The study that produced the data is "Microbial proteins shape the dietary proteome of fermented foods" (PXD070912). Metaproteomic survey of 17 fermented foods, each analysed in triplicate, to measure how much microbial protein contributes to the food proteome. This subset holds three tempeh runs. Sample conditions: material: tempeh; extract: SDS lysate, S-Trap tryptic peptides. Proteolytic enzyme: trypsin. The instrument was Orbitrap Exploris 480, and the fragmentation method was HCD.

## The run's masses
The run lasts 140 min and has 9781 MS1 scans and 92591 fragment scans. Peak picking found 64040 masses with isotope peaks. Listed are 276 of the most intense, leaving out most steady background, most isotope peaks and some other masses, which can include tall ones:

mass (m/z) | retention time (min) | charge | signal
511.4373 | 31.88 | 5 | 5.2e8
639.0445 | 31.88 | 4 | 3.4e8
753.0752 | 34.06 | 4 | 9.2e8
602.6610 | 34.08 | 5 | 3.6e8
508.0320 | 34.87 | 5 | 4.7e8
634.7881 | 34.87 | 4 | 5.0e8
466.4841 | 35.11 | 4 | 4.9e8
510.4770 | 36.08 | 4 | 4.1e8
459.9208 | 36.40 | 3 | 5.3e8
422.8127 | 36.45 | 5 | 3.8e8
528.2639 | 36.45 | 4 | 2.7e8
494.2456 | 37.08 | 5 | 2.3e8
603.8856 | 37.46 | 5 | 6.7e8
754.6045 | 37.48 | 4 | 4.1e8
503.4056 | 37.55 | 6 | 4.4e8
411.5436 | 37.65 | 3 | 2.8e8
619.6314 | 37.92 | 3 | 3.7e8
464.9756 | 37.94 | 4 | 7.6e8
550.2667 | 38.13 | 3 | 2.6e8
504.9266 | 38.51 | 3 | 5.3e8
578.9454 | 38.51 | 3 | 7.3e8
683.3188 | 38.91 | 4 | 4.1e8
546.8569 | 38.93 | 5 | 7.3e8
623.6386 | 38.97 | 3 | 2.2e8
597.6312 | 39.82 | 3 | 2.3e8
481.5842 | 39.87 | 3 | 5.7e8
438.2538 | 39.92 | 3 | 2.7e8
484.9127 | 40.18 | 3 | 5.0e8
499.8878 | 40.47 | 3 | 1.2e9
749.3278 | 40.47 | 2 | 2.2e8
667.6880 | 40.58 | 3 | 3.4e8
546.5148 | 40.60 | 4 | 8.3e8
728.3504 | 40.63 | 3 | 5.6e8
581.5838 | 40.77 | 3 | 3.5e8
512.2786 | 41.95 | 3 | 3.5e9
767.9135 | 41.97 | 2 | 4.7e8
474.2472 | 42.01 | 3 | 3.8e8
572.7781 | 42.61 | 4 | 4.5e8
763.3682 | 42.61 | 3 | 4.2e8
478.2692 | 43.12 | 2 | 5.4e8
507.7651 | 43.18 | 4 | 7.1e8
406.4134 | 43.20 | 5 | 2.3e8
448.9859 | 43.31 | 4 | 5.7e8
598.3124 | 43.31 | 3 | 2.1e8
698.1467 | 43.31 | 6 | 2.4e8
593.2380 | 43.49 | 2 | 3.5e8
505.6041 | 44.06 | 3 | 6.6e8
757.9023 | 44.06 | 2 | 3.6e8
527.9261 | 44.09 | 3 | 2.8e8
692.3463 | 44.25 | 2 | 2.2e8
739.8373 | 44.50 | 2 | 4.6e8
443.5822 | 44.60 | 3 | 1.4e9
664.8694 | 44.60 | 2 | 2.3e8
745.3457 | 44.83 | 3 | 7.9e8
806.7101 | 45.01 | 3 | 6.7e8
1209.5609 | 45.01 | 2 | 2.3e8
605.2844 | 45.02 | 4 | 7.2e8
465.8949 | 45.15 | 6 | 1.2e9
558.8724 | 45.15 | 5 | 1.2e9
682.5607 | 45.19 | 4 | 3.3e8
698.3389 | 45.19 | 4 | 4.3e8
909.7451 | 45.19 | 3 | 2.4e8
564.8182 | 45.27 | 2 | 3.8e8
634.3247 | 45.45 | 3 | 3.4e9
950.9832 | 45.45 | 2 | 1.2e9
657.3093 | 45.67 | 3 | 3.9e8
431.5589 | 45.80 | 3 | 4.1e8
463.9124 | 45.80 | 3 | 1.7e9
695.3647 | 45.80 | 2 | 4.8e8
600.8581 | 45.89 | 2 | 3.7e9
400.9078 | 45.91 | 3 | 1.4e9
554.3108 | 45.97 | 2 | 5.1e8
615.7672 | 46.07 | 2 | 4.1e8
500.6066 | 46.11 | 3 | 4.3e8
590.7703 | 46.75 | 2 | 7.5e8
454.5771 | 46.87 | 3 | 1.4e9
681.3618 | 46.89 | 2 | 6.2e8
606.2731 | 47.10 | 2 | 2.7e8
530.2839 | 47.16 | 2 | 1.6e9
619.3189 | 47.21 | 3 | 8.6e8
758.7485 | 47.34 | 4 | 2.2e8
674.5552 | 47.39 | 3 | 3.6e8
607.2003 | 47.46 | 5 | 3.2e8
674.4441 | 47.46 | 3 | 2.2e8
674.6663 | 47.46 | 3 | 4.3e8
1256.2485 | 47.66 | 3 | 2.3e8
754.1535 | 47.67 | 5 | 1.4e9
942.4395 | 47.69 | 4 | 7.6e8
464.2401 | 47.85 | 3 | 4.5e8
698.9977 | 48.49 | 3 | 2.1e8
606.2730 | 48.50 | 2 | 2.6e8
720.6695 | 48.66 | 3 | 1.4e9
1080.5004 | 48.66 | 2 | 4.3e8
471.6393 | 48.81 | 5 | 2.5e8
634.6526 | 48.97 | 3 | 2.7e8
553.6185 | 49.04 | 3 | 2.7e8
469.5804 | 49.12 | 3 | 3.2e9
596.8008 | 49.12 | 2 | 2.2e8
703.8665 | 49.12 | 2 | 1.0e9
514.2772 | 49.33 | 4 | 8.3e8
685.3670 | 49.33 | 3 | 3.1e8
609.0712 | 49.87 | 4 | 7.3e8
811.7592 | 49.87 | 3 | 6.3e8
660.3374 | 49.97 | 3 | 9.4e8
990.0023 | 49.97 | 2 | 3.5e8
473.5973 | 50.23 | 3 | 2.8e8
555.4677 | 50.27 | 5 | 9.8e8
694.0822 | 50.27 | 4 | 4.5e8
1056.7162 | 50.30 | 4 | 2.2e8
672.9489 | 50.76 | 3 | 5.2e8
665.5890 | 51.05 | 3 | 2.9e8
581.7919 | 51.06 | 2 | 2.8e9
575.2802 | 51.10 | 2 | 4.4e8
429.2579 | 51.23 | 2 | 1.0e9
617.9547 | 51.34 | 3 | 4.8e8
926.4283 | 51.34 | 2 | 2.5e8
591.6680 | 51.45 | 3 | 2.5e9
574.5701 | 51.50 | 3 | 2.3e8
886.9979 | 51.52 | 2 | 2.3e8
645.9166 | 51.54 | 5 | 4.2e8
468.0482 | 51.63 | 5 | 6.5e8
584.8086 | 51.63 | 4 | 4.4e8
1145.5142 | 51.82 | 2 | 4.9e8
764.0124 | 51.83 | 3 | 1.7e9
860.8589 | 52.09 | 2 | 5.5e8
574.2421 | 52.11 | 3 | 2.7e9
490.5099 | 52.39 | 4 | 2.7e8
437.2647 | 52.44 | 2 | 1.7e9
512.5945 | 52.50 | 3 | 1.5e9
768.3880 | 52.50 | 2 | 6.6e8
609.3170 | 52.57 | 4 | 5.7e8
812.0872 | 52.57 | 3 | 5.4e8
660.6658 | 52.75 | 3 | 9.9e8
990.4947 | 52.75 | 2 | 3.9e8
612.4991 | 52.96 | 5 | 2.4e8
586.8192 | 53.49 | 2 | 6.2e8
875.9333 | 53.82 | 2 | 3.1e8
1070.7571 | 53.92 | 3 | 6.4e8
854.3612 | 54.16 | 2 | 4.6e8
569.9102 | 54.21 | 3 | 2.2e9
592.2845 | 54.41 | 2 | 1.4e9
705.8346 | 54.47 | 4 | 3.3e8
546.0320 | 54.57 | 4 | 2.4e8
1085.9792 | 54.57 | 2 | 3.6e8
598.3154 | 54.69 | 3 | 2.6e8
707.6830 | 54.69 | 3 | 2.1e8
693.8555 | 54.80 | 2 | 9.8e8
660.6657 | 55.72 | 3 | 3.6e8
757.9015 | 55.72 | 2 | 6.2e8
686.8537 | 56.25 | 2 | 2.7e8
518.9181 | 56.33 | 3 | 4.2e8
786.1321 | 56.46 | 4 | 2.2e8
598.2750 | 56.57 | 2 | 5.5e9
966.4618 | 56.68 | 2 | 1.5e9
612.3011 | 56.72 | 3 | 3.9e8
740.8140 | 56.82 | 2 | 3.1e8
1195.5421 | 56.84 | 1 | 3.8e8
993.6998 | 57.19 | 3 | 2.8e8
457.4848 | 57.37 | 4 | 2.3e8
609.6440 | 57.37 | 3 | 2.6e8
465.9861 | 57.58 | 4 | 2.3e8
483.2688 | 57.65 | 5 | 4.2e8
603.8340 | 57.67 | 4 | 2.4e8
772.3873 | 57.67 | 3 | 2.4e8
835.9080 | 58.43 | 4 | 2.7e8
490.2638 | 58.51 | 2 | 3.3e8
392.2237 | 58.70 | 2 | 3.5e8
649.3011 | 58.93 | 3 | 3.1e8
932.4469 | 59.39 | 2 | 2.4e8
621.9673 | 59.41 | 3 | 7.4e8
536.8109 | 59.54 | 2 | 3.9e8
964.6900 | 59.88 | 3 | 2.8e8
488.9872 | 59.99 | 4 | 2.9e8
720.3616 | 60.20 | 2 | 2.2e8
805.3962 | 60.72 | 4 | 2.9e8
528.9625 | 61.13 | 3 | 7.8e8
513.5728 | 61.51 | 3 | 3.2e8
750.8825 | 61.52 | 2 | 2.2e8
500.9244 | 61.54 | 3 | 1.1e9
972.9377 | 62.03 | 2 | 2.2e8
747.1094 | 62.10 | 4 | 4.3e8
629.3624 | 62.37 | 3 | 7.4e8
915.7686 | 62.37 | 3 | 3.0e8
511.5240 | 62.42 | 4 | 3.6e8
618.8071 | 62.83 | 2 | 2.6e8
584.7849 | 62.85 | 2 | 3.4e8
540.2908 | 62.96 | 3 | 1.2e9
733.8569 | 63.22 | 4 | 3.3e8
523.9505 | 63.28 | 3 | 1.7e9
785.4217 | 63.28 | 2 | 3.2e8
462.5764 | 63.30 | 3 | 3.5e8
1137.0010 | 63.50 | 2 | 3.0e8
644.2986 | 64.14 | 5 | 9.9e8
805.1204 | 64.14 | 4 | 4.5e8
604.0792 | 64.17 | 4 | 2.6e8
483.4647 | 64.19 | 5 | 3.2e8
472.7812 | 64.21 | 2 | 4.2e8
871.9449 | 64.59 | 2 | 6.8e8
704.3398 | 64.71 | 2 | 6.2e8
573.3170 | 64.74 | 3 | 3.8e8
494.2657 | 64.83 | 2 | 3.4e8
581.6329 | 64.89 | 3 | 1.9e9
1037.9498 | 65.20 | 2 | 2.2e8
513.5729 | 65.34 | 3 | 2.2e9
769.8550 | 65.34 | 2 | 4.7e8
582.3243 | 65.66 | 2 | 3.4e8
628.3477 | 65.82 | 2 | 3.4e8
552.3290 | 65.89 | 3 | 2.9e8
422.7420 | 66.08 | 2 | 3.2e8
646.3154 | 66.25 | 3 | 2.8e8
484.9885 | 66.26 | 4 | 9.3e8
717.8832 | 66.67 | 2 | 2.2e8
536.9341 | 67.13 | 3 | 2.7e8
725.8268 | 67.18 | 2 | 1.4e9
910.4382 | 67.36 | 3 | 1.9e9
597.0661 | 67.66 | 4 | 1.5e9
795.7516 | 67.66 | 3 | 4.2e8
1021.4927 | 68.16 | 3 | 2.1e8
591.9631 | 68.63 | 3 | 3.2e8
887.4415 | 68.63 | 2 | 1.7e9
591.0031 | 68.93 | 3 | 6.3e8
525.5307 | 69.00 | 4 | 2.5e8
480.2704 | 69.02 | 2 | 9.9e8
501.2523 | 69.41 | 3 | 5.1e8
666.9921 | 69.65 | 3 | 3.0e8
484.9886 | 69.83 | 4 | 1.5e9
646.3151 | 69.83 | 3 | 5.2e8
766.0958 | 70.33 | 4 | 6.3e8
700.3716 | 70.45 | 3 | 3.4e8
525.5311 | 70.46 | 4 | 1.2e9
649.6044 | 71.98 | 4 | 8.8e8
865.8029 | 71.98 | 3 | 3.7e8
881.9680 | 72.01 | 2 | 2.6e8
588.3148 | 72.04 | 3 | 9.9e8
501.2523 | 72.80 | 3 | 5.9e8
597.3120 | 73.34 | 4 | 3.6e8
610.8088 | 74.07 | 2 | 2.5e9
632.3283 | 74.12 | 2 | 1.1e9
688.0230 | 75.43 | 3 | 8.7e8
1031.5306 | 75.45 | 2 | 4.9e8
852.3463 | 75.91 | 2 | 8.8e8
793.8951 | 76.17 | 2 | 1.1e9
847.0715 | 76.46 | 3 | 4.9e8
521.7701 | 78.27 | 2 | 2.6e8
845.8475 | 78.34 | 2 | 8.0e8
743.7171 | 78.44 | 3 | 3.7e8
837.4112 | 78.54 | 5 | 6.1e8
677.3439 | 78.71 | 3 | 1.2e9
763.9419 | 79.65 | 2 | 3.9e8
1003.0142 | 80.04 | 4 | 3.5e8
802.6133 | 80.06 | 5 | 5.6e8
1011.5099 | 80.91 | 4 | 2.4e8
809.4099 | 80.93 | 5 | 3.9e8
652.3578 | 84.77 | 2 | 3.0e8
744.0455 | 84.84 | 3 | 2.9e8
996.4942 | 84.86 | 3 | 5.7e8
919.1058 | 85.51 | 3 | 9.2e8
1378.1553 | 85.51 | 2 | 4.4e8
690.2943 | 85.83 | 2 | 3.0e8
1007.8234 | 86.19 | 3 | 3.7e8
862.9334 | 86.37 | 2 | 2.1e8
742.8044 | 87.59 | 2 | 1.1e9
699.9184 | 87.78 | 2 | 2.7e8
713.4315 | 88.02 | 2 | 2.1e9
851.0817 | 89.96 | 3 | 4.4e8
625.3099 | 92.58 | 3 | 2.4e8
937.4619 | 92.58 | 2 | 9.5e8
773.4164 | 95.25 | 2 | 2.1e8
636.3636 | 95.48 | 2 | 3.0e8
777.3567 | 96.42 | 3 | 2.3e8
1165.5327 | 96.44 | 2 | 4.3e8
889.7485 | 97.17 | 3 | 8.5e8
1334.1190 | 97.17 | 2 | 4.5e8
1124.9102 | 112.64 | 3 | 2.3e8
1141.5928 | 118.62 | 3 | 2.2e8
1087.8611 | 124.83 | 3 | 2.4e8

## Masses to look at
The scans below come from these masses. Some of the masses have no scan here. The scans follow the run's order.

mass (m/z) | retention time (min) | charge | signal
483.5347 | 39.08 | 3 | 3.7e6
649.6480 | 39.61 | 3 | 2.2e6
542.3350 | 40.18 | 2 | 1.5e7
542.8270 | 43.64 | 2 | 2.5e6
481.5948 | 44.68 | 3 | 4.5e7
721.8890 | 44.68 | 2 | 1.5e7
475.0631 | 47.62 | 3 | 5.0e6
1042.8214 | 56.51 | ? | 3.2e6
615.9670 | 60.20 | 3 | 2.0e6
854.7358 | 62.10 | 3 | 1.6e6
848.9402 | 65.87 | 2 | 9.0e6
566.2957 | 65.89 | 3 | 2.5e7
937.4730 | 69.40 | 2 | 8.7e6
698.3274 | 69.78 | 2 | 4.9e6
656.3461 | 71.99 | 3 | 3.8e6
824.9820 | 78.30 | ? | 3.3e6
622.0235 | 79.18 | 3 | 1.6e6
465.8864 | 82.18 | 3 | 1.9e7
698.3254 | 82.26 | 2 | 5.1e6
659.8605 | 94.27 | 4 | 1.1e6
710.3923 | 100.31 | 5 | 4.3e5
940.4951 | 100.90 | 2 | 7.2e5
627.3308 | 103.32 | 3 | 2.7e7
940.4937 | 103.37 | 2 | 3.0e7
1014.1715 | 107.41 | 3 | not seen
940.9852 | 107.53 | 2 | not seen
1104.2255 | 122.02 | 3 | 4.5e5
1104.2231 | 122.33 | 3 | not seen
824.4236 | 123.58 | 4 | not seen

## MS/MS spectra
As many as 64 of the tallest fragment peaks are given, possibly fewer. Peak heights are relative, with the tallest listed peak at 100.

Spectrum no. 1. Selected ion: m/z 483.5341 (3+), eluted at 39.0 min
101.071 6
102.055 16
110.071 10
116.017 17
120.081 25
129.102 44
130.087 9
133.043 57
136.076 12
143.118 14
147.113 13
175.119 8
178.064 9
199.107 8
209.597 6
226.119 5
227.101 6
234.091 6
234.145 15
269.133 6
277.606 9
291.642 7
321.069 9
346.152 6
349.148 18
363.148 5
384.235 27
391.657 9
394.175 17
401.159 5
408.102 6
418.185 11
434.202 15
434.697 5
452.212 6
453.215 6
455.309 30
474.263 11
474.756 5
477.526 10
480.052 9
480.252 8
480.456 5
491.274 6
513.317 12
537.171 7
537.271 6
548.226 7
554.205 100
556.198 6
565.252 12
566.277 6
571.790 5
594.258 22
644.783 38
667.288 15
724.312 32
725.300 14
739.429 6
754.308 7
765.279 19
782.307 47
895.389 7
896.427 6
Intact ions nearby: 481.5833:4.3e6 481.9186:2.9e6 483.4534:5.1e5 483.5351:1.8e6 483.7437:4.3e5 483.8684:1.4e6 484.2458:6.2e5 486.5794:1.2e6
Fragment ions: y1 147.113 | y2 234.145 | y3 394.175 | y4 554.205 | y4++ 277.606 | y5 667.288 | y6 724.312 | y9++ 594.258 | y10++ 644.783 | b3 418.185 | b3++ 209.597 | b4 565.252 | b5++ 363.148 | b6 782.307 | b6++ 391.657 | b7 895.389 | y1-H2O 129.102 | y1-NH3 130.087 | b3-NH3 401.159 | b4-NH3 548.226 | b6-NH3 765.279 | a1 133.043 | a2 234.091 | a6 754.308 | parent-H2O+++ 477.526 | internal C(cam)C(cam) 321.069 | internal C(cam)C(cam)S 408.102 | imm(F) 120.081
Best hit: C(cam)TRFC(cam)GIC(cam)C(cam)SK, probability 0.99

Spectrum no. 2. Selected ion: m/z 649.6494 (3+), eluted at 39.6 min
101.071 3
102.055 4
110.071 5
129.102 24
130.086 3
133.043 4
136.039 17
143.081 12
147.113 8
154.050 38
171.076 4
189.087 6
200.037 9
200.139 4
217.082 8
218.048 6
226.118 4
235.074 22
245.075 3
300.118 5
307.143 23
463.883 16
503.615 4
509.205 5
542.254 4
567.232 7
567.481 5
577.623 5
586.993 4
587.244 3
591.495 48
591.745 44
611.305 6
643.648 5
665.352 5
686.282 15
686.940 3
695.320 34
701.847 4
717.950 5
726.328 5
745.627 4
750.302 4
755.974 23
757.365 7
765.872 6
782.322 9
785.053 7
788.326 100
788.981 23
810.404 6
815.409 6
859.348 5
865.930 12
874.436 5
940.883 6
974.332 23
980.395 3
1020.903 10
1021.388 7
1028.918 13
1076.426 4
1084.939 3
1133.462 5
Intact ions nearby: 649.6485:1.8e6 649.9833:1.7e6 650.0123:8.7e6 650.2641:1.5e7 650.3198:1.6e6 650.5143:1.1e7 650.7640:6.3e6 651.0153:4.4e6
Fragment ions: y1 147.113 | y5 611.305 | y6 726.328 | y12++ 701.847 | y13++ 765.872 | y14++ 815.409 | y15++ 865.930 | y15+++ 577.623 | b2 217.082 | y1-H2O 129.102 | y1-NH3 130.086 | y13-NH3++ 757.365 | b3-H2O 300.118 | a2 189.087 | parent-H2O+++ 643.648 | imm(Q) 101.071 | imm(E) 102.055
Best hit: DTTVQKAGEYKDYTAEK, probability 0.90

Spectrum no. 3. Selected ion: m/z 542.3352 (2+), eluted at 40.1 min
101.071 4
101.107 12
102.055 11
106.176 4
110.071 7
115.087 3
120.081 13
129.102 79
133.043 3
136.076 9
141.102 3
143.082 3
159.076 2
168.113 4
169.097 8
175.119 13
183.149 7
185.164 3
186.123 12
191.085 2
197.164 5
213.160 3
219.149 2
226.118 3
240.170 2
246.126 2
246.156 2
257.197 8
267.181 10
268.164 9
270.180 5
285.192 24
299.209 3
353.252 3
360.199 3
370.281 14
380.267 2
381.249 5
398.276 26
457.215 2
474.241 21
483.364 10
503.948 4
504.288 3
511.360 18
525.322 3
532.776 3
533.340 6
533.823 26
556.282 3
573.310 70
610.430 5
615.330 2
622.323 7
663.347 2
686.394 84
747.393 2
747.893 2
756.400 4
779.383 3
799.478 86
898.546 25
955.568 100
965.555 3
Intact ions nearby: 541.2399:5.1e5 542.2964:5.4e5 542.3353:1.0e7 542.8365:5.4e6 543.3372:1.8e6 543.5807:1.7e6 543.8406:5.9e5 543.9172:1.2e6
Fragment ions: y1 175.119 | y2 246.156 | y3 360.199 | y4 474.241 | y5 573.310 | y6 686.394 | y7 799.478 | y8 898.546 | y9 955.568 | b2 186.123 | b3 285.192 | b4 398.276 | b5 511.360 | b6 610.430 | y4-NH3 457.215 | y5-NH3 556.282 | b2-H2O 168.113 | b2-NH3 169.097 | b3-H2O 267.181 | b3-NH3 268.164 | b4-H2O 380.267 | b4-NH3 381.249 | a1 101.107 | a3 257.197 | a4 370.281 | a5 483.364 | parent-NH3++ 533.823 | internal VL-CO 185.164 | internal VL 213.160 | internal GVL 270.180
Best hit: KGVLIVNNAR, probability 0.99

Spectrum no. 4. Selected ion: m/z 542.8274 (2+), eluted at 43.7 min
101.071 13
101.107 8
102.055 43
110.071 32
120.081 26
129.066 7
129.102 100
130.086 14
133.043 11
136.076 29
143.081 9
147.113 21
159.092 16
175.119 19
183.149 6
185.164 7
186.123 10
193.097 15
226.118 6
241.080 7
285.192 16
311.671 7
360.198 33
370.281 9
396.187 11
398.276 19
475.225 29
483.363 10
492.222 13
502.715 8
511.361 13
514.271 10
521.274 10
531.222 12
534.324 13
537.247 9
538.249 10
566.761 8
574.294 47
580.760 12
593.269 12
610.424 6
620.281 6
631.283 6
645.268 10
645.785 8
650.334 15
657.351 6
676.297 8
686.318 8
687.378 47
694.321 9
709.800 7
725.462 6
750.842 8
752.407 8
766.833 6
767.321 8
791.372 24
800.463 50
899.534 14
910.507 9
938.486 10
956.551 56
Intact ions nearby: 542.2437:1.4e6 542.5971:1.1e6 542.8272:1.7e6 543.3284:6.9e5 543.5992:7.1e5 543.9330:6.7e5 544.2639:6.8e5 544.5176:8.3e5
Relative to scan 3, the neutral mass is about 0.98 Da heavier. Shared peaks include that scan's b2, b3, b4, b5, b6, y1 and y3. Moved by the same mass: that scan's y4 to 475.225, y5 to 574.294, y6 to 687.378, y7 to 800.463, y8 to 899.534.
Fragment ions: y1 175.119 | y3 360.198 | y4 475.225 | y5 574.294 | y6 687.378 | y7 800.463 | y8 899.534 | y9 956.551 | b2 186.123 | b3 285.192 | b4 398.276 | b5 511.361 | b6 610.424 | b7 725.462 | a1 101.107 | a4 370.281 | a5 483.363
Best hit: KGVLIVN(deam)NAR, probability 0.99

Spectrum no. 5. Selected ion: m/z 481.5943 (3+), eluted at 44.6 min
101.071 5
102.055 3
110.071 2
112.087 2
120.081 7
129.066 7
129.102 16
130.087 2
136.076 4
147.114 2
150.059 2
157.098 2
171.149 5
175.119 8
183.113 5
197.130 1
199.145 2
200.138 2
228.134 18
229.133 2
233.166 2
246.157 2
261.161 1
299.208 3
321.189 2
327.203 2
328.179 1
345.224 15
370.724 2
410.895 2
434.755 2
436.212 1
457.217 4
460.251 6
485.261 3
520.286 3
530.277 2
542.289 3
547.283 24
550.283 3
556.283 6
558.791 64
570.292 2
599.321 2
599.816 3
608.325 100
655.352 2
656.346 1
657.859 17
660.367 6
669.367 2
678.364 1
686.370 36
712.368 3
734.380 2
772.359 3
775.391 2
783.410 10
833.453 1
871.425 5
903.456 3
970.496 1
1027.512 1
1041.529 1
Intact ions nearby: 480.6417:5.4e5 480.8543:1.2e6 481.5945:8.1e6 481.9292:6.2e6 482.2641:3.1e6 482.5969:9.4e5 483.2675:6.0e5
Fragment ions: y1 175.119 | y2 246.157 | y3 345.224 | y4 460.251 | y5 547.283 | y6 660.367 | y7 775.391 | y8 903.456 | y9++ 530.277 | y10++ 558.791 | y11++ 608.325 | y12++ 657.859 | y13++ 686.370 | b2 129.066 | b3 228.134 | b4 327.203 | b8 783.410 | y10-NH3++ 550.283 | y11-NH3++ 599.816 | a2 101.071 | a3 200.138 | a4 299.208 | internal GV-CO 129.102 | internal GV 157.098 | internal VV-CO 171.149 | internal VV 199.145 | internal GRQD 457.217 | imm(R-NH3) 112.087
Best hit: AGVVGRQDISDVAR, probability 0.99

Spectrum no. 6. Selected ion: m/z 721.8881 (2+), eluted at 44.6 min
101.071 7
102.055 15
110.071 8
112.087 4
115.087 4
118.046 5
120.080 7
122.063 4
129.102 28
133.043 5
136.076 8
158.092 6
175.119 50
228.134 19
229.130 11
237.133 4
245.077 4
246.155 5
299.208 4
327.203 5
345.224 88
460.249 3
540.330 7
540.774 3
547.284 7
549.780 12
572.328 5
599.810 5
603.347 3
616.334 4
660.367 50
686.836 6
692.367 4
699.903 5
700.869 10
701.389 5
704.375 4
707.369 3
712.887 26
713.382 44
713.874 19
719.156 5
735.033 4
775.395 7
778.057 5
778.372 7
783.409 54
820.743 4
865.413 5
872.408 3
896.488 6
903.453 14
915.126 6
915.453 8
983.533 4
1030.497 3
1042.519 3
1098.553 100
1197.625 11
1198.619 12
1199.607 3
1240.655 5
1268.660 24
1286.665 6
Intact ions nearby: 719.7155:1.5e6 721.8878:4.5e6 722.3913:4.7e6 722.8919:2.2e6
The same neutral mass as scan 5, in a different charge state and at about the same time. The peaks in common include scan 5's y1, y2, y3, y4, y5, y6, y7 and y8.
Fragment ions: y1 175.119 | y2 246.155 | y3 345.224 | y4 460.249 | y5 547.284 | y6 660.367 | y7 775.395 | y8 903.453 | b3 228.134 | b4 327.203 | b6 540.330 | b8 783.409 | b9 896.488 | b10 983.533 | b11 1098.553 | b11++ 549.780 | b12 1197.625 | b13 1268.660 | y1-NH3 158.092 | y2-NH3 229.130 | y9-NH3 1042.519 | y11-NH3 1198.619 | y11-NH3++ 599.810 | b11-H2O++ 540.774 | a2 101.071 | a4 299.208 | parent-H2O++ 712.887 | parent-NH3++ 713.382 | imm(R-NH3) 112.087
Best hit: AGVVGRQDISDVAR, probability 0.99

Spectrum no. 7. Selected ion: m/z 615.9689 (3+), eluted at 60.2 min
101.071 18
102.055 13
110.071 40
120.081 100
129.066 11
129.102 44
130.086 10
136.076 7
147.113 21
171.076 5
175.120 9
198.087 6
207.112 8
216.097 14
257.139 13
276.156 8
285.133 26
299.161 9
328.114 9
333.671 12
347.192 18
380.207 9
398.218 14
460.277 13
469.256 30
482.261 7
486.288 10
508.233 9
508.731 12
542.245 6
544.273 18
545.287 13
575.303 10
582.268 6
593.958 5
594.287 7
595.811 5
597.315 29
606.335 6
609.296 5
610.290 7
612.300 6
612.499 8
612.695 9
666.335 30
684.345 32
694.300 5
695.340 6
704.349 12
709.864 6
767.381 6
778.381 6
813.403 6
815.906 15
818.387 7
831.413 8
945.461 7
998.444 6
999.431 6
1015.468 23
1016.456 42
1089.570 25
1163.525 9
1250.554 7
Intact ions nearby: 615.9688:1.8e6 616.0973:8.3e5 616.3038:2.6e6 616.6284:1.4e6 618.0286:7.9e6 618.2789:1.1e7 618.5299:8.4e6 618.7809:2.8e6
Fragment ions: y1 175.120 | y9 1089.570 | y9++ 545.287 | y10++ 595.811 | y12++ 709.864 | y13++ 767.381 | y14++ 815.906 | y14+++ 544.273 | b2 216.097 | b2-H2O 198.087 | parent-NH3+++ 610.290 | internal PDD 328.114 | internal PDDLT 542.245 | imm(E) 102.055 | imm(F) 120.081
Best hit: TNPDDLTPEEVNKFAR, probability 0.90

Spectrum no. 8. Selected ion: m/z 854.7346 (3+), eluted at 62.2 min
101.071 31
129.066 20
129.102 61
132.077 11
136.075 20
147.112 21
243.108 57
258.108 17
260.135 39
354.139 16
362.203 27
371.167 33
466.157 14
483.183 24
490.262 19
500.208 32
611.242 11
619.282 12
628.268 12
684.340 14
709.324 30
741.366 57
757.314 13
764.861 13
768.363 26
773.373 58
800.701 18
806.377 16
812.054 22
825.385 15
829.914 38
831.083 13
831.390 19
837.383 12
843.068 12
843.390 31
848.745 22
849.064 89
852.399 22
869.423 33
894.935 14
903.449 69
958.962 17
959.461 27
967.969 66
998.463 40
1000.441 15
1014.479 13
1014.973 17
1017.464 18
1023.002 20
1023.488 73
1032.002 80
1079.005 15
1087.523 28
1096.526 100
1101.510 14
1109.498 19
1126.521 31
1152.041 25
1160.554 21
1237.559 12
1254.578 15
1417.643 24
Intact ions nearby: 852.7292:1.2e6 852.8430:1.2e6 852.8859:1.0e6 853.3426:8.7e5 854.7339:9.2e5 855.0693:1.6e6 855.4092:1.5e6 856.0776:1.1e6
Fragment ions: y1 147.112 | y3 362.203 | y4 490.262 | y6 684.340 | y7 741.366 | y8 869.423 | y9 998.463 | y10 1126.521 | y11 1254.578 | y12 1417.643 | y12++ 709.324 | y13++ 773.373 | y14++ 829.914 | y15++ 903.449 | y16++ 967.969 | y17++ 1032.002 | y18++ 1096.526 | y19++ 1160.554 | y20+++ 812.054 | b2 129.066 | b3 243.108 | b4 371.167 | b5 500.208 | b6 628.268 | b7 757.314 | b9 1017.464 | y1-H2O 129.102 | y8-NH3 852.399 | y10-NH3 1109.498 | y11-NH3 1237.559 | y11-NH3++ 619.282 | y13-NH3++ 764.861 | y15-NH3++ 894.935 | y16-H2O++ 958.962 | y16-NH3++ 959.461 | y17-H2O++ 1023.002 | y17-NH3++ 1023.488 | y18-H2O++ 1087.523 | y19-NH3++ 1152.041 | b4-NH3 354.139 | b5-NH3 483.183 | b6-NH3 611.242 | b9-NH3 1000.441 | a2 101.071 | parent-NH3+++ 849.064 | internal QE 258.108 | imm(Y) 136.075
Best hit: AGNQEQEFLKYQQEQGGHQSQK, probability 0.99

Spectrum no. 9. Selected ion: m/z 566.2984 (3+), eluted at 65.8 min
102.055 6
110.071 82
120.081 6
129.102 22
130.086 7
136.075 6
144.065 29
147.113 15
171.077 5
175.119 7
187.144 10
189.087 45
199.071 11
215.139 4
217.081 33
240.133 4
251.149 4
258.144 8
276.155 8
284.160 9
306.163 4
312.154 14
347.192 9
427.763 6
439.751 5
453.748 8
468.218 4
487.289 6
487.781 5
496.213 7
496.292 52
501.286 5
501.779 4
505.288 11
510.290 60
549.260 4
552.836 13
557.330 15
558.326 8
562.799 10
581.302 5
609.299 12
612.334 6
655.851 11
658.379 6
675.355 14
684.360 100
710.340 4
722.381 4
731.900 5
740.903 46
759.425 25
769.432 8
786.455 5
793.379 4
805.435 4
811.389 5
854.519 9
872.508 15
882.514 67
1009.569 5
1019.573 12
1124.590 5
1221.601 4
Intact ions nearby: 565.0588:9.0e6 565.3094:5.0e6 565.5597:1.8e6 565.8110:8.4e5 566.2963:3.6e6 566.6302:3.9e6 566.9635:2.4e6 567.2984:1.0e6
Fragment ions: y1 147.113 | y2 276.155 | y3 347.192 | y5 557.330 | y6 658.379 | y7 759.425 | y8 872.508 | y9 1009.569 | y9++ 505.288 | y10 1124.590 | y10++ 562.799 | y11++ 612.334 | y12++ 655.851 | y13++ 684.360 | y14++ 740.903 | b2 217.081 | y1-H2O 129.102 | y1-NH3 130.086 | y2-H2O 258.144 | y13-H2O++ 675.355 | y14-H2O++ 731.900 | b2-H2O 199.071 | b3-H2O 312.154 | a2 189.087 | internal TI-CO 187.144 | internal TI 215.139 | internal HI 251.149 | imm(E) 102.055 | imm(H) 110.071
Best hit: DTIGSVDHITTPLAEK, probability 0.99

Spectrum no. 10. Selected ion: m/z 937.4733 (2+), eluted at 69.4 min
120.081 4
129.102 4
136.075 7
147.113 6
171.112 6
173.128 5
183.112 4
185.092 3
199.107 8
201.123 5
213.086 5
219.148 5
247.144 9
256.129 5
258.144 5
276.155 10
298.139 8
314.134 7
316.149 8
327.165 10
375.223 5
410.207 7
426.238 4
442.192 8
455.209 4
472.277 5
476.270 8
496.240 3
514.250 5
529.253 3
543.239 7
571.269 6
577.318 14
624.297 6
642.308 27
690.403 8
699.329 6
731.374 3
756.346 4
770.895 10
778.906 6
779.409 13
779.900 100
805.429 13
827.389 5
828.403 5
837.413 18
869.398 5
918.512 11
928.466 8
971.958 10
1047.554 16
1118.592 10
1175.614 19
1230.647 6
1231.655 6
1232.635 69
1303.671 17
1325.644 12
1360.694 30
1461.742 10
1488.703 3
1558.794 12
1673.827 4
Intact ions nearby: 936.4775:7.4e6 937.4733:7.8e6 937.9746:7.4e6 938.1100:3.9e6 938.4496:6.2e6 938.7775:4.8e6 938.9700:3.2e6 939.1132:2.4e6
Fragment ions: y1 147.113 | y2 276.155 | y3 375.223 | y4 476.270 | y5 577.318 | y6 690.403 | y7 805.429 | y8 918.512 | y9 1047.554 | y10 1118.592 | y11 1175.614 | y12 1232.635 | y13 1303.671 | y14 1360.694 | y15 1461.742 | y15++ 731.374 | y16 1558.794 | y16++ 779.900 | y17 1673.827 | y17++ 837.413 | b2 201.123 | b3 316.149 | b5 514.250 | b6 571.269 | b7 642.308 | b8 699.329 | b9 756.346 | b10 827.389 | y1-H2O 129.102 | y2-H2O 258.144 | y16-H2O++ 770.895 | y17-H2O++ 828.403 | b2-H2O 183.112 | b3-H2O 298.139 | b5-H2O 496.240 | b7-H2O 624.297 | a2 173.128 | parent-H2O++ 928.466 | internal PT-CO 171.112 | internal DP-CO 185.092 | internal PT 199.107 | internal DP 213.086 | internal PTG 256.129 | internal TDP 314.134 | internal PTGA 327.165
Best hit: VTDPTGAGGAEIDITTVEK, probability 0.99

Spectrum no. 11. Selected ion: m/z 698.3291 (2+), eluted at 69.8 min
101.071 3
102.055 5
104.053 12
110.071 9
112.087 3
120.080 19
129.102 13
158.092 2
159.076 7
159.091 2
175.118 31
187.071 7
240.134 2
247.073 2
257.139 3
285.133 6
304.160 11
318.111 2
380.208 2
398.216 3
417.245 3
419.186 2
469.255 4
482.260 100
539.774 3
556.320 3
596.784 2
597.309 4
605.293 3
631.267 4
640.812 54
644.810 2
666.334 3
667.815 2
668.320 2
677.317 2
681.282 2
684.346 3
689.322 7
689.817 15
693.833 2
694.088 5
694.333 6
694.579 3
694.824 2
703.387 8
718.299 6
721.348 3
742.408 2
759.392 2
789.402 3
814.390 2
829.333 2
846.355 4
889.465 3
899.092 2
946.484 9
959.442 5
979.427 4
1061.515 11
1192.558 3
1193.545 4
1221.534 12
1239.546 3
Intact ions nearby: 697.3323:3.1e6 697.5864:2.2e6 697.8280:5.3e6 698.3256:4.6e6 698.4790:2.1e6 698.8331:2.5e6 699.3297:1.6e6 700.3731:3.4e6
Fragment ions: y1 175.118 | y2 304.160 | y3 417.245 | y7++ 482.260 | y8++ 539.774 | y9++ 605.293 | y10++ 640.812 | b2 187.071 | b3 318.111 | b10 1221.534 | y1-NH3 158.092 | y4-NH3 556.320 | y5-NH3 703.387 | y6-NH3 889.465 | y7-NH3 946.484 | y8-NH3 1061.515 | y9-NH3 1192.558 | y9-NH3++ 596.784 | a2 159.076 | a10 1193.545 | parent-H2O++ 689.322 | parent-NH3++ 689.817 | internal MD 247.073 | imm(E) 102.055 | imm(M) 104.053 | imm(R-NH3) 112.087 | imm(F) 120.080 | imm(W) 159.091
Best hit: DAMDGWFRLER, probability 0.99

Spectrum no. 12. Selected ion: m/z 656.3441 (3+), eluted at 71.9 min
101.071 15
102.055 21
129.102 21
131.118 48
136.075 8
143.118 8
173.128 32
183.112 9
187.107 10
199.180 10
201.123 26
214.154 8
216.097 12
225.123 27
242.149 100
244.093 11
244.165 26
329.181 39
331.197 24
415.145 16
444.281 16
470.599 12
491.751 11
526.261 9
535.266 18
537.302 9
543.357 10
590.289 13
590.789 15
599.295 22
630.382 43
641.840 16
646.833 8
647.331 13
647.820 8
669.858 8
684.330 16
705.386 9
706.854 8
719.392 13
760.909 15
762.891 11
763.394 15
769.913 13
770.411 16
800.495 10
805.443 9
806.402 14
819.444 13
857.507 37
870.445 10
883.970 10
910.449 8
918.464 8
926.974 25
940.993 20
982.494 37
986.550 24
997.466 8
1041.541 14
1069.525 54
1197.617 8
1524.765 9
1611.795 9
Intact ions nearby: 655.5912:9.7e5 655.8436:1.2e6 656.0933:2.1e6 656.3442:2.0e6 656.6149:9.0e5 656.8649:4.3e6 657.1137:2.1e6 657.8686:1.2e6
Fragment ions: y4++ 244.165 | y9 1069.525 | y9++ 535.266 | y14 1524.765 | y14++ 762.891 | y1-H2O 129.102 | y9-H2O++ 526.261 | imm(E) 102.055 | y14++ isotope 763.394
Best hit: NKSLIEGVGDNHSELLNK, probability 0.55
Further peaks fit a co-eluting peptide: LRSPDDERKQIVTVEGGLSVISPK (4+), giving y3 331.197 | y4 444.281 | y6 630.382 | b6 684.330 | y9 857.507 | y10 986.550

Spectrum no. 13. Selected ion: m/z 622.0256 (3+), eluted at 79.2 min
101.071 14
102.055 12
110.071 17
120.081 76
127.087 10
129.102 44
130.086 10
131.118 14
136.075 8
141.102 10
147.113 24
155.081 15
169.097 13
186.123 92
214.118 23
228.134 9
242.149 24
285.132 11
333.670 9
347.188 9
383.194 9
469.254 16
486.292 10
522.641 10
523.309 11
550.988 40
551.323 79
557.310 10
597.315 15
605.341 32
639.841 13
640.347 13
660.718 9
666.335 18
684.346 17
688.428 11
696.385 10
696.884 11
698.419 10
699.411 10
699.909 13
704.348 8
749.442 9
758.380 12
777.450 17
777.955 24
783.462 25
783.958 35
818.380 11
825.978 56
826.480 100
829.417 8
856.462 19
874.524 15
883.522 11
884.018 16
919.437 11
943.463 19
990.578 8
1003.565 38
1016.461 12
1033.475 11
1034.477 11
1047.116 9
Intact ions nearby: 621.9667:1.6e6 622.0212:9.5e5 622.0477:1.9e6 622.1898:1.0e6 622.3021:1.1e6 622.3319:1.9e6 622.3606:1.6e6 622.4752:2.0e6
Fragment ions: y1 147.113 | y12++ 699.411 | y14++ 777.450 | y15++ 825.978 | y15+++ 550.988 | b2 214.118 | y1-H2O 129.102 | y1-NH3 130.086 | a2 186.123 | imm(E) 102.055 | y15+++ isotope 551.323 | y12++ isotope 699.909 | y14++ isotope 777.955 | y15++ isotope 826.480
Best hit: NVPGVEVANVERLNLLK, probability 0.90
Further peaks fit a co-eluting peptide: HFLAQSFNTNEDIAEK (3+), giving b2 285.132 | b4 469.254 | b5 597.315 | b6 684.346 | y6 704.348 | y8 919.437 | y9 1033.475

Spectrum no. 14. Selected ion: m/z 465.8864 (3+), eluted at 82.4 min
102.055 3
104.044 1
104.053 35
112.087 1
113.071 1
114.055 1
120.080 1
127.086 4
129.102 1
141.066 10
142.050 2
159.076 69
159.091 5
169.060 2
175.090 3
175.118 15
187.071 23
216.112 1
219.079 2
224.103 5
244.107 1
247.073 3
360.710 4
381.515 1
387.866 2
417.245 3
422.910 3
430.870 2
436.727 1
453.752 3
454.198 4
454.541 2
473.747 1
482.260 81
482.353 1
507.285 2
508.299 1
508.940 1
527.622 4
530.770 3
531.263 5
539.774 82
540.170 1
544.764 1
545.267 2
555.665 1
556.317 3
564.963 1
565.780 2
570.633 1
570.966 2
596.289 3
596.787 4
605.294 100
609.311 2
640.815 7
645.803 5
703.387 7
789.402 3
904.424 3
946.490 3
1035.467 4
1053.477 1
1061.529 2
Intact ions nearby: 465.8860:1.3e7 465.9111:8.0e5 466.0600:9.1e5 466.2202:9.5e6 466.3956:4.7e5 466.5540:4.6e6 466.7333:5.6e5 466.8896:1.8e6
The same neutral mass as scan 11, in a different charge state, but 13 min later. Shared peaks include that scan's b2, y1, y3, y7++, y8++, y9++ and y10++.
Fragment ions: y1 175.118 | y3 417.245 | y5++ 360.710 | y6++ 453.752 | y7++ 482.260 | y8++ 539.774 | y9++ 605.294 | y10++ 640.815 | b2 187.071 | y4-NH3 556.317 | y5-NH3 703.387 | y7-NH3 946.490 | y7-NH3++ 473.747 | y8-H2O++ 530.770 | y8-NH3++ 531.263 | y9-H2O++ 596.289 | y9-NH3++ 596.787 | b2-H2O 169.060 | a2 159.076 | internal GW-CO 216.112 | internal MD-CO 219.079 | internal GW 244.107 | internal MD 247.073 | imm(E) 102.055 | imm(M) 104.053 | imm(R-NH3) 112.087 | imm(F) 120.080 | imm(W) 159.091
Best hit: DAMDGWFRLER, probability 0.99

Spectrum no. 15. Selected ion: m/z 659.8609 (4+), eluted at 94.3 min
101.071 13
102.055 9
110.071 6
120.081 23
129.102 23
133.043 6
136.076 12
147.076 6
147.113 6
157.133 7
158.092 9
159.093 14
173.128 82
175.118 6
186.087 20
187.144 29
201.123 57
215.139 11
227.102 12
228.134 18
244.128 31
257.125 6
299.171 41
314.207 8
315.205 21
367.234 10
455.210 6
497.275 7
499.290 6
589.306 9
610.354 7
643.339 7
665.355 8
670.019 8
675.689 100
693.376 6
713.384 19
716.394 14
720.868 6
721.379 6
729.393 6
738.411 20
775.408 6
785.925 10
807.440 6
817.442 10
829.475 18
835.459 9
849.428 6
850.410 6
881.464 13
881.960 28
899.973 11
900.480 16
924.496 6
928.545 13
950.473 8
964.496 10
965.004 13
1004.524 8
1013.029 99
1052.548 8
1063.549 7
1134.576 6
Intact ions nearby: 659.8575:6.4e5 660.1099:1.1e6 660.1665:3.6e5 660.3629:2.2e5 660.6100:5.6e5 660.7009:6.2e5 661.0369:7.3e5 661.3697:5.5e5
Fragment ions: y1 175.118 | y5 589.306 | y11++ 665.355 | y13++ 785.925 | y14++ 835.459 | y16++ 964.496 | y16+++ 643.339 | y17++ 1013.029 | y17+++ 675.689 | y18+++ 713.384 | b2 201.123 | b3 314.207 | b5 499.290 | y1-NH3 158.092 | y12-NH3++ 720.868 | y17-NH3++ 1004.524 | a2 173.128 | internal NA 186.087 | internal PE 227.102 | internal LN 228.134 | internal QQ 257.125 | internal LNA 299.171 | internal PEEV 455.210 | imm(Q) 101.071 | imm(E) 102.055 | imm(H) 110.071 | imm(F) 120.081 | y16++ isotope 965.004
Best hit: SLLNALPEEVIQHTFNLKSQQAR, probability 0.99

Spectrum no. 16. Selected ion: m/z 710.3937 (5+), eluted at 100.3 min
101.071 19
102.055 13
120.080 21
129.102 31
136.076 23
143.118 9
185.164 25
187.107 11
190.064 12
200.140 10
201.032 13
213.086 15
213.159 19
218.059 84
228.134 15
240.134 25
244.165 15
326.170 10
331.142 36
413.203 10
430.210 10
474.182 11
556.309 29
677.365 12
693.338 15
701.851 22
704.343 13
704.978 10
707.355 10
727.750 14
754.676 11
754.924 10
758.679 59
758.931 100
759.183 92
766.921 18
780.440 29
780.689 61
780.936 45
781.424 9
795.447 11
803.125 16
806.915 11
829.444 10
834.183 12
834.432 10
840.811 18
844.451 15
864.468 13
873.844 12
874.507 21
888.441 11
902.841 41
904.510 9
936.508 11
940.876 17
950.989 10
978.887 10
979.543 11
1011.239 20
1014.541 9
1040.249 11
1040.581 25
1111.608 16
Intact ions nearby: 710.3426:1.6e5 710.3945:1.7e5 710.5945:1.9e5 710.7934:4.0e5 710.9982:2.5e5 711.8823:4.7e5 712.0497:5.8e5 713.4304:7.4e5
Fragment ions: y7 844.451 | y9 1014.541 | y10 1111.608 | y10++ 556.309 | y15++ 806.915 | y22+++ 803.125 | y23+++ 840.811 | y24+++ 873.844 | y25+++ 902.841 | y27+++ 978.887 | y28+++ 1011.239 | y29+++ 1040.249 | b2 218.059 | b3 331.142 | b4 430.210 | b17++ 904.510 | b25+++ 864.468 | a2 190.064 | internal PDL 326.170 | internal SPDL 413.203 | imm(E) 102.055 | y29+++ isotope 1040.581
Best hit: GC(cam)IVSPDLSVLNLVIVKKGESDLPGLTDVEKPR, probability 0.90

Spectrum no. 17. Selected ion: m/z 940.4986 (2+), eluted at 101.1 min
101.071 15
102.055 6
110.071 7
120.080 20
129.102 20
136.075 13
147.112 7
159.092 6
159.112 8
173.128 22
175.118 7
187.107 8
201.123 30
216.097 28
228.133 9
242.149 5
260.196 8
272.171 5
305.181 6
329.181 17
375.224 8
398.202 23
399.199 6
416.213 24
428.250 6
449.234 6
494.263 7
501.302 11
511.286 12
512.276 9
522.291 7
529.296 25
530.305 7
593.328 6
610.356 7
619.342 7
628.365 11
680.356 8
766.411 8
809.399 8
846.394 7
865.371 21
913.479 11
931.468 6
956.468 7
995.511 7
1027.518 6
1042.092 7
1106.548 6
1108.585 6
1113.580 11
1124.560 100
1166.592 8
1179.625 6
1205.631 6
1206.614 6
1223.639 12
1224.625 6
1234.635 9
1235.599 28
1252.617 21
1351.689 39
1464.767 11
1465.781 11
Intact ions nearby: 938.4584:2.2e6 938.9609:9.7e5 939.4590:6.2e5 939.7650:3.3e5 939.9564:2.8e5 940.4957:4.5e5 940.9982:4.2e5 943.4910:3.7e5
Fragment ions: y1 147.112 | y2 260.196 | y3 375.224 | y4 522.291 | y5 593.328 | y6 680.356 | y7 809.399 | y8 956.468 | y10 1124.560 | y11 1252.617 | y12 1351.689 | y13 1464.767 | b2 201.123 | b4 416.213 | b5 529.296 | b6 628.365 | y1-H2O 129.102 | y10-H2O 1106.548 | y11-NH3 1235.599 | b4-H2O 398.202 | b5-H2O 511.286 | b6-H2O 610.356 | a2 173.128 | a5 501.302 | internal SQ 216.097 | internal VQ 228.133 | internal QI 242.149 | internal LSQ 329.181 | internal SQIV 428.250 | imm(Q) 101.071 | imm(E) 102.055 | imm(F) 120.080 | y13 isotope 1465.781
Best hit: SLSQIVQPAFESAFDLK, probability 0.90

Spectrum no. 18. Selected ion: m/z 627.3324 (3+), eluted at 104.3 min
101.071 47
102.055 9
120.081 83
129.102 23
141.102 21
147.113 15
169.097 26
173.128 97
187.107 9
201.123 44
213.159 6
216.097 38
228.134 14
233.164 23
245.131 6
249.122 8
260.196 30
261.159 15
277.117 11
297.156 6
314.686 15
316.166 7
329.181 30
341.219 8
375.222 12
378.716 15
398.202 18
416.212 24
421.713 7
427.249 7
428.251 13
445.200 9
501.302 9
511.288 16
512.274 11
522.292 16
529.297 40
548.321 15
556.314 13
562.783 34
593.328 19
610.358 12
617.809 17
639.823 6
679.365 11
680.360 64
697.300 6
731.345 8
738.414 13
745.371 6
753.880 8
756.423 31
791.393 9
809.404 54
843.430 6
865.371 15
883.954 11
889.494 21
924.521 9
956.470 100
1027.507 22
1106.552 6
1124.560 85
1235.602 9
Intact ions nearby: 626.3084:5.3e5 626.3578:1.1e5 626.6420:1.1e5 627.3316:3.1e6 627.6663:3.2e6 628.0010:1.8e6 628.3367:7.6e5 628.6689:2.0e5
Same neutral mass as scan 17, at another charge, but 3 min later. Recurring here: scan 17's y2, y3, y4, y5, y6, y7, y8 and y10.
Fragment ions: y1 147.113 | y2 260.196 | y3 375.222 | y4 522.292 | y5 593.328 | y6 680.360 | y7 809.404 | y8 956.470 | y9 1027.507 | y10 1124.560 | y10++ 562.783 | b2 201.123 | b4 416.212 | b5 529.297 | b7 756.423 | b9 924.521 | y1-H2O 129.102 | y7-H2O 791.393 | y10-H2O 1106.552 | y11-NH3 1235.602 | y11-H2O++ 617.809 | b4-H2O 398.202 | b5-H2O 511.288 | b5-NH3 512.274 | b6-H2O 610.358 | b7-H2O 738.414 | a2 173.128 | a5 501.302 | internal PA-CO 141.102 | internal PA 169.097 | internal IV 213.159 | internal SQ 216.097 | internal VQ 228.134 | internal FE-CO 249.122 | internal FE 277.117 | internal QPA 297.156 | internal PAF 316.166 | internal LSQ 329.181 | internal QIV 341.219 | internal SQIV 428.251 | imm(Q) 101.071 | imm(E) 102.055 | imm(F) 120.081
Best hit: SLSQIVQPAFESAFDLK, probability 0.99

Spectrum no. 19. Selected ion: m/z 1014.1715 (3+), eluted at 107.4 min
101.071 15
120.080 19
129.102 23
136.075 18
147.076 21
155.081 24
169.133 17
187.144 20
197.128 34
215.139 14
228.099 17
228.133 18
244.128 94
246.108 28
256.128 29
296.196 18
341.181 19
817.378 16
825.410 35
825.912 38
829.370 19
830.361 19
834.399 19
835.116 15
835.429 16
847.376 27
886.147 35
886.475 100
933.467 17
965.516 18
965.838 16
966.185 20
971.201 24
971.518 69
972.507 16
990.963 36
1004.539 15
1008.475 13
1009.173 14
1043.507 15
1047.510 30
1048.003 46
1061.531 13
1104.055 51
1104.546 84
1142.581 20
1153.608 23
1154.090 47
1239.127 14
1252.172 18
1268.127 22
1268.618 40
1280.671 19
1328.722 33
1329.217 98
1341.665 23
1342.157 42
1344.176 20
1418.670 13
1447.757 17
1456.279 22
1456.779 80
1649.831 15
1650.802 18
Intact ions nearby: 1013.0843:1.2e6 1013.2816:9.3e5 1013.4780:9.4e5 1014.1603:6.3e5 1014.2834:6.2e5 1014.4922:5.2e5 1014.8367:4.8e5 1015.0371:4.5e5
Fragment ions: y8 933.467 | y9 1061.531 | y14 1649.831 | y14++ 825.410 | y17++ 990.963 | y18++ 1047.510 | y19++ 1104.055 | y22++ 1268.127 | y23++ 1341.665 | b3 246.108 | b8 834.399 | y1-H2O 129.102 | y9-H2O 1043.507 | b3-H2O 228.099 | b4-H2O 341.181 | b8-NH3 817.378 | parent-NH3+++ 1008.475 | imm(Q) 101.071 | imm(F) 120.080 | imm(Y) 136.075 | y14++ isotope 825.912 | y18++ isotope 1048.003 | y22++ isotope 1268.618 | y23++ isotope 1342.157
Best hit: SGTLFDNVLITDDPEYAKQLAEETWGK, probability 0.90

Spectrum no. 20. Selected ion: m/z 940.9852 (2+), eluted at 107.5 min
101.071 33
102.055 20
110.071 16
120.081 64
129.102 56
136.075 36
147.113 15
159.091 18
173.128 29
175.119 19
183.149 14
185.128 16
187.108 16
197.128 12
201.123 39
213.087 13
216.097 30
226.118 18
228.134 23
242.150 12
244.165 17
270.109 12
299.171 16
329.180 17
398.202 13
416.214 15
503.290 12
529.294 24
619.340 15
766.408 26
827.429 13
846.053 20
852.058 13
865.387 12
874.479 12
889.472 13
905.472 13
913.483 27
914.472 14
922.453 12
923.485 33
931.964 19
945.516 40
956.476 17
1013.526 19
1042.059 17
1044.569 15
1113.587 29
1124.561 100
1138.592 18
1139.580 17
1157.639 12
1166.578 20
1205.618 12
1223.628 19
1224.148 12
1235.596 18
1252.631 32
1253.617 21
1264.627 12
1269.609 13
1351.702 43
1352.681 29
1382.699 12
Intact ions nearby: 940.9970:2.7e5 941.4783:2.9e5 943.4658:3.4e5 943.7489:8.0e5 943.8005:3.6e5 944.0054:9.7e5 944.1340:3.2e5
Compared with scan 17, this peptide measures about 0.97 Da heavier. Recurring here: scan 17's b2, b4, b5, y1, y8 and y10. Moved by the same mass: that scan's y11 to 1253.617, y12 to 1352.681.
Fragment ions: y1 147.113 | y8 956.476 | y10 1124.561 | y11 1253.617 | y12 1352.681 | b2 201.123 | b4 416.214 | b5 529.294 | y1-H2O 129.102 | y11-H2O 1235.596 | b4-H2O 398.202 | a2 173.128 | parent-H2O++ 931.964 | internal LSQ 329.180 | imm(Q) 101.071 | imm(E) 102.055 | imm(F) 120.081
Best hit: SLSQIVQ(deam)PAFESAFDLK, probability 0.50; else SLSQIVQPAFESAFDLK as its M+1 isotope, probability 0.35
A deamidated peptide is hard to tell from a heavier isotope of the unmodified one.

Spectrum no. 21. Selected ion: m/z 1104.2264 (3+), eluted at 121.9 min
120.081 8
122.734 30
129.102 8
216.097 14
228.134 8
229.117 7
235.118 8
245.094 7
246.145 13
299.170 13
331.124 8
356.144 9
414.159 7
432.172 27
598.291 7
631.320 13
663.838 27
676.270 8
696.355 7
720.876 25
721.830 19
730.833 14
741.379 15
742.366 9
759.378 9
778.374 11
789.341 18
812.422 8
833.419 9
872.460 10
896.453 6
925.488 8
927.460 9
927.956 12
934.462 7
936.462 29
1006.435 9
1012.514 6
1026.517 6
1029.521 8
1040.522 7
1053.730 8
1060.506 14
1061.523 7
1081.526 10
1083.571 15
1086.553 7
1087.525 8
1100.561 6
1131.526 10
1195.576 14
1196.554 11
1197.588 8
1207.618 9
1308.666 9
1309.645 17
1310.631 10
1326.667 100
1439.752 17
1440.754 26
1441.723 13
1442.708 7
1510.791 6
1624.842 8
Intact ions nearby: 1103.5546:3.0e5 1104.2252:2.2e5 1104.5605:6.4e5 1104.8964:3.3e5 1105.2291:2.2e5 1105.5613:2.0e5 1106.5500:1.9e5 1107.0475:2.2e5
Fragment ions: y2 246.145 | y5 631.320 | y6 759.378 | y7 872.460 | y11 1326.667 | y11++ 663.838 | y12 1439.752 | y13 1510.791 | y14 1624.842 | b2 216.097 | b3 331.124 | b4 432.172 | b7 789.341 | b10 1060.506 | b11 1131.526 | y2-H2O 228.134 | y2-NH3 229.117 | y11-H2O 1308.666 | y11-NH3 1309.645 | b4-H2O 414.159 | internal PM(ox) 245.094 | internal LNA 299.170 | internal PEE 356.144 | internal PEEVIQ 696.355 | imm(F) 120.081 | y12 isotope 1440.754
Best hit: TNDTPM(ox)IGTLAGANSLLNALPEEVIQHTFNL, probability 0.90; else TNDTP(ox)MIGTLAGANSLLNALPEEVIQHTFNL, probability 0.05
Positional isomers that this scan does not fully resolve.

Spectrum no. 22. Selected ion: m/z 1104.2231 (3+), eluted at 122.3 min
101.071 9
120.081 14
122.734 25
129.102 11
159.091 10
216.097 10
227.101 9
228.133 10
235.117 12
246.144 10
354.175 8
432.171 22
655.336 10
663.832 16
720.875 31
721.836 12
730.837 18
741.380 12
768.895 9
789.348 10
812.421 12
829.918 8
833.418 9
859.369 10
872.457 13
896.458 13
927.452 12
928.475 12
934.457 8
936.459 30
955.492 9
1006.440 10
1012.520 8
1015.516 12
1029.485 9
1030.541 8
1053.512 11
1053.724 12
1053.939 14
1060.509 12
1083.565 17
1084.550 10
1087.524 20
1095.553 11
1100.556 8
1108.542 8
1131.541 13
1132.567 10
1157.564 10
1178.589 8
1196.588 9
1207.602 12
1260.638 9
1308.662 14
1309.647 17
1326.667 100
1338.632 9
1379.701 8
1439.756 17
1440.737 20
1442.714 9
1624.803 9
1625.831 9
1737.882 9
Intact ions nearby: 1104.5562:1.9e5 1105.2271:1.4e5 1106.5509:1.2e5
The same precursor as scan 21 and at about the same time. The peaks in common include scan 21's b7, b10, b11, y2, y7, y11, y11++ and y12.
Fragment ions: y2 246.144 | y7 872.457 | y9 1100.556 | y11 1326.667 | y11++ 663.832 | y12 1439.756 | y14 1624.803 | y15 1737.882 | b2 216.097 | b4 432.171 | b7 789.348 | b10 1060.509 | b11 1131.541 | y2-H2O 228.133 | y6-H2O 741.380 | y9-NH3 1083.565 | y11-H2O 1308.662 | y11-NH3 1309.647 | y11-NH3++ 655.336 | imm(Q) 101.071 | imm(F) 120.081
Best hit: TNDTPM(ox)IGTLAGANSLLNALPEEVIQHTFNL, probability 0.85

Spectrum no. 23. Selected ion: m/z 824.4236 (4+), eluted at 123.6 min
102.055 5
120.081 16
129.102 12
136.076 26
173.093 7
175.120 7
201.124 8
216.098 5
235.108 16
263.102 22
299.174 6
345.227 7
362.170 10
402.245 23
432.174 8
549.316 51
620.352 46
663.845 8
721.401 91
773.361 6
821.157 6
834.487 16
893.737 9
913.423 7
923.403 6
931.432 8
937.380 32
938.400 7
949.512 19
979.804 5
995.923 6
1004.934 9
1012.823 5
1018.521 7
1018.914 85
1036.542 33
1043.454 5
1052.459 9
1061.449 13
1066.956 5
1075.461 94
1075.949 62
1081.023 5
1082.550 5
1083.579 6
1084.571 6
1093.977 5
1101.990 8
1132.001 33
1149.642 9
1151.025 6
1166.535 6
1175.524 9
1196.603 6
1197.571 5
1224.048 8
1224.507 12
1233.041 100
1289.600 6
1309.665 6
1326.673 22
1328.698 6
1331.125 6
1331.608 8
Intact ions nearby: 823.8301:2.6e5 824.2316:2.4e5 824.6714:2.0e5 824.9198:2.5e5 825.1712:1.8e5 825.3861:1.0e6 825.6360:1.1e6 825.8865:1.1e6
Against scan 22, the neutral mass is about 15.98 Da lighter. Recurring here: that scan's b2, b4, y11 and y11++. Shifted by that mass: that scan's b7 to 773.361.
Fragment ions: y11 1326.673 | y11++ 663.845 | b2 216.098 | b4 432.174 | b7 773.361 | b9 931.432 | y9-H2O 1082.550 | y11-NH3 1309.665 | b9-H2O 913.423 | imm(E) 102.055 | imm(F) 120.081
Best hit: TNDTPMIGTLAGANSLLNALPEEVIQHTFNL, probability 0.60

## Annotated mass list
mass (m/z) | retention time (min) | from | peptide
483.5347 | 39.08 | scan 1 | C(cam)TRFC(cam)GIC(cam)C(cam)SK
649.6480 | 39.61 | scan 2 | DTTVQKAGEYKDYTAEK
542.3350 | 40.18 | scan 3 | KGVLIVNNAR
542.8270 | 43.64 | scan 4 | KGVLIVN(deam)NAR
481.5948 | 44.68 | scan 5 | AGVVGRQDISDVAR
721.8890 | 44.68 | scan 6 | AGVVGRQDISDVAR
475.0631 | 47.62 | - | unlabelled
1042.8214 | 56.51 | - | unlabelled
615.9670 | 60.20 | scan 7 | TNPDDLTPEEVNKFAR
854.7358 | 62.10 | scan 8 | AGNQEQEFLKYQQEQGGHQSQK
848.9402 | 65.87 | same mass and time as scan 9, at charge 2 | DTIGSVDHITTPLAEK
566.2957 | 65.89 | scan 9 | DTIGSVDHITTPLAEK
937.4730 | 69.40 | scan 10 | VTDPTGAGGAEIDITTVEK
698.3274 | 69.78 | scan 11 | DAMDGWFRLER
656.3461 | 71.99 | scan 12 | NKSLIEGVGDNHSELLNK (uncertain)
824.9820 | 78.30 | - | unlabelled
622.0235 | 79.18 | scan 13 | NVPGVEVANVERLNLLK
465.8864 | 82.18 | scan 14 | DAMDGWFRLER
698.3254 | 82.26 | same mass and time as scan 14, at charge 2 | DAMDGWFRLER
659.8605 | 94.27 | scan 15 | SLLNALPEEVIQHTFNLKSQQAR
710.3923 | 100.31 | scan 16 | GC(cam)IVSPDLSVLNLVIVKKGESDLPGLTDVEKPR
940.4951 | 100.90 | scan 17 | SLSQIVQPAFESAFDLK
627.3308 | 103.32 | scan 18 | SLSQIVQPAFESAFDLK
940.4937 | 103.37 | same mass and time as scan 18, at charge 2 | SLSQIVQPAFESAFDLK
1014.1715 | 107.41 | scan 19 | SGTLFDNVLITDDPEYAKQLAEETWGK
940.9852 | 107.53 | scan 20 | SLSQIVQ(deam)PAFESAFDLK (uncertain)
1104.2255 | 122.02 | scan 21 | TNDTPM(ox)IGTLAGANSLLNALPEEVIQHTFNL (site uncertain)
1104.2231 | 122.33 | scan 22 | TNDTPM(ox)IGTLAGANSLLNALPEEVIQHTFNL
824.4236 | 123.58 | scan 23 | TNDTPMIGTLAGANSLLNALPEEVIQHTFNL (uncertain)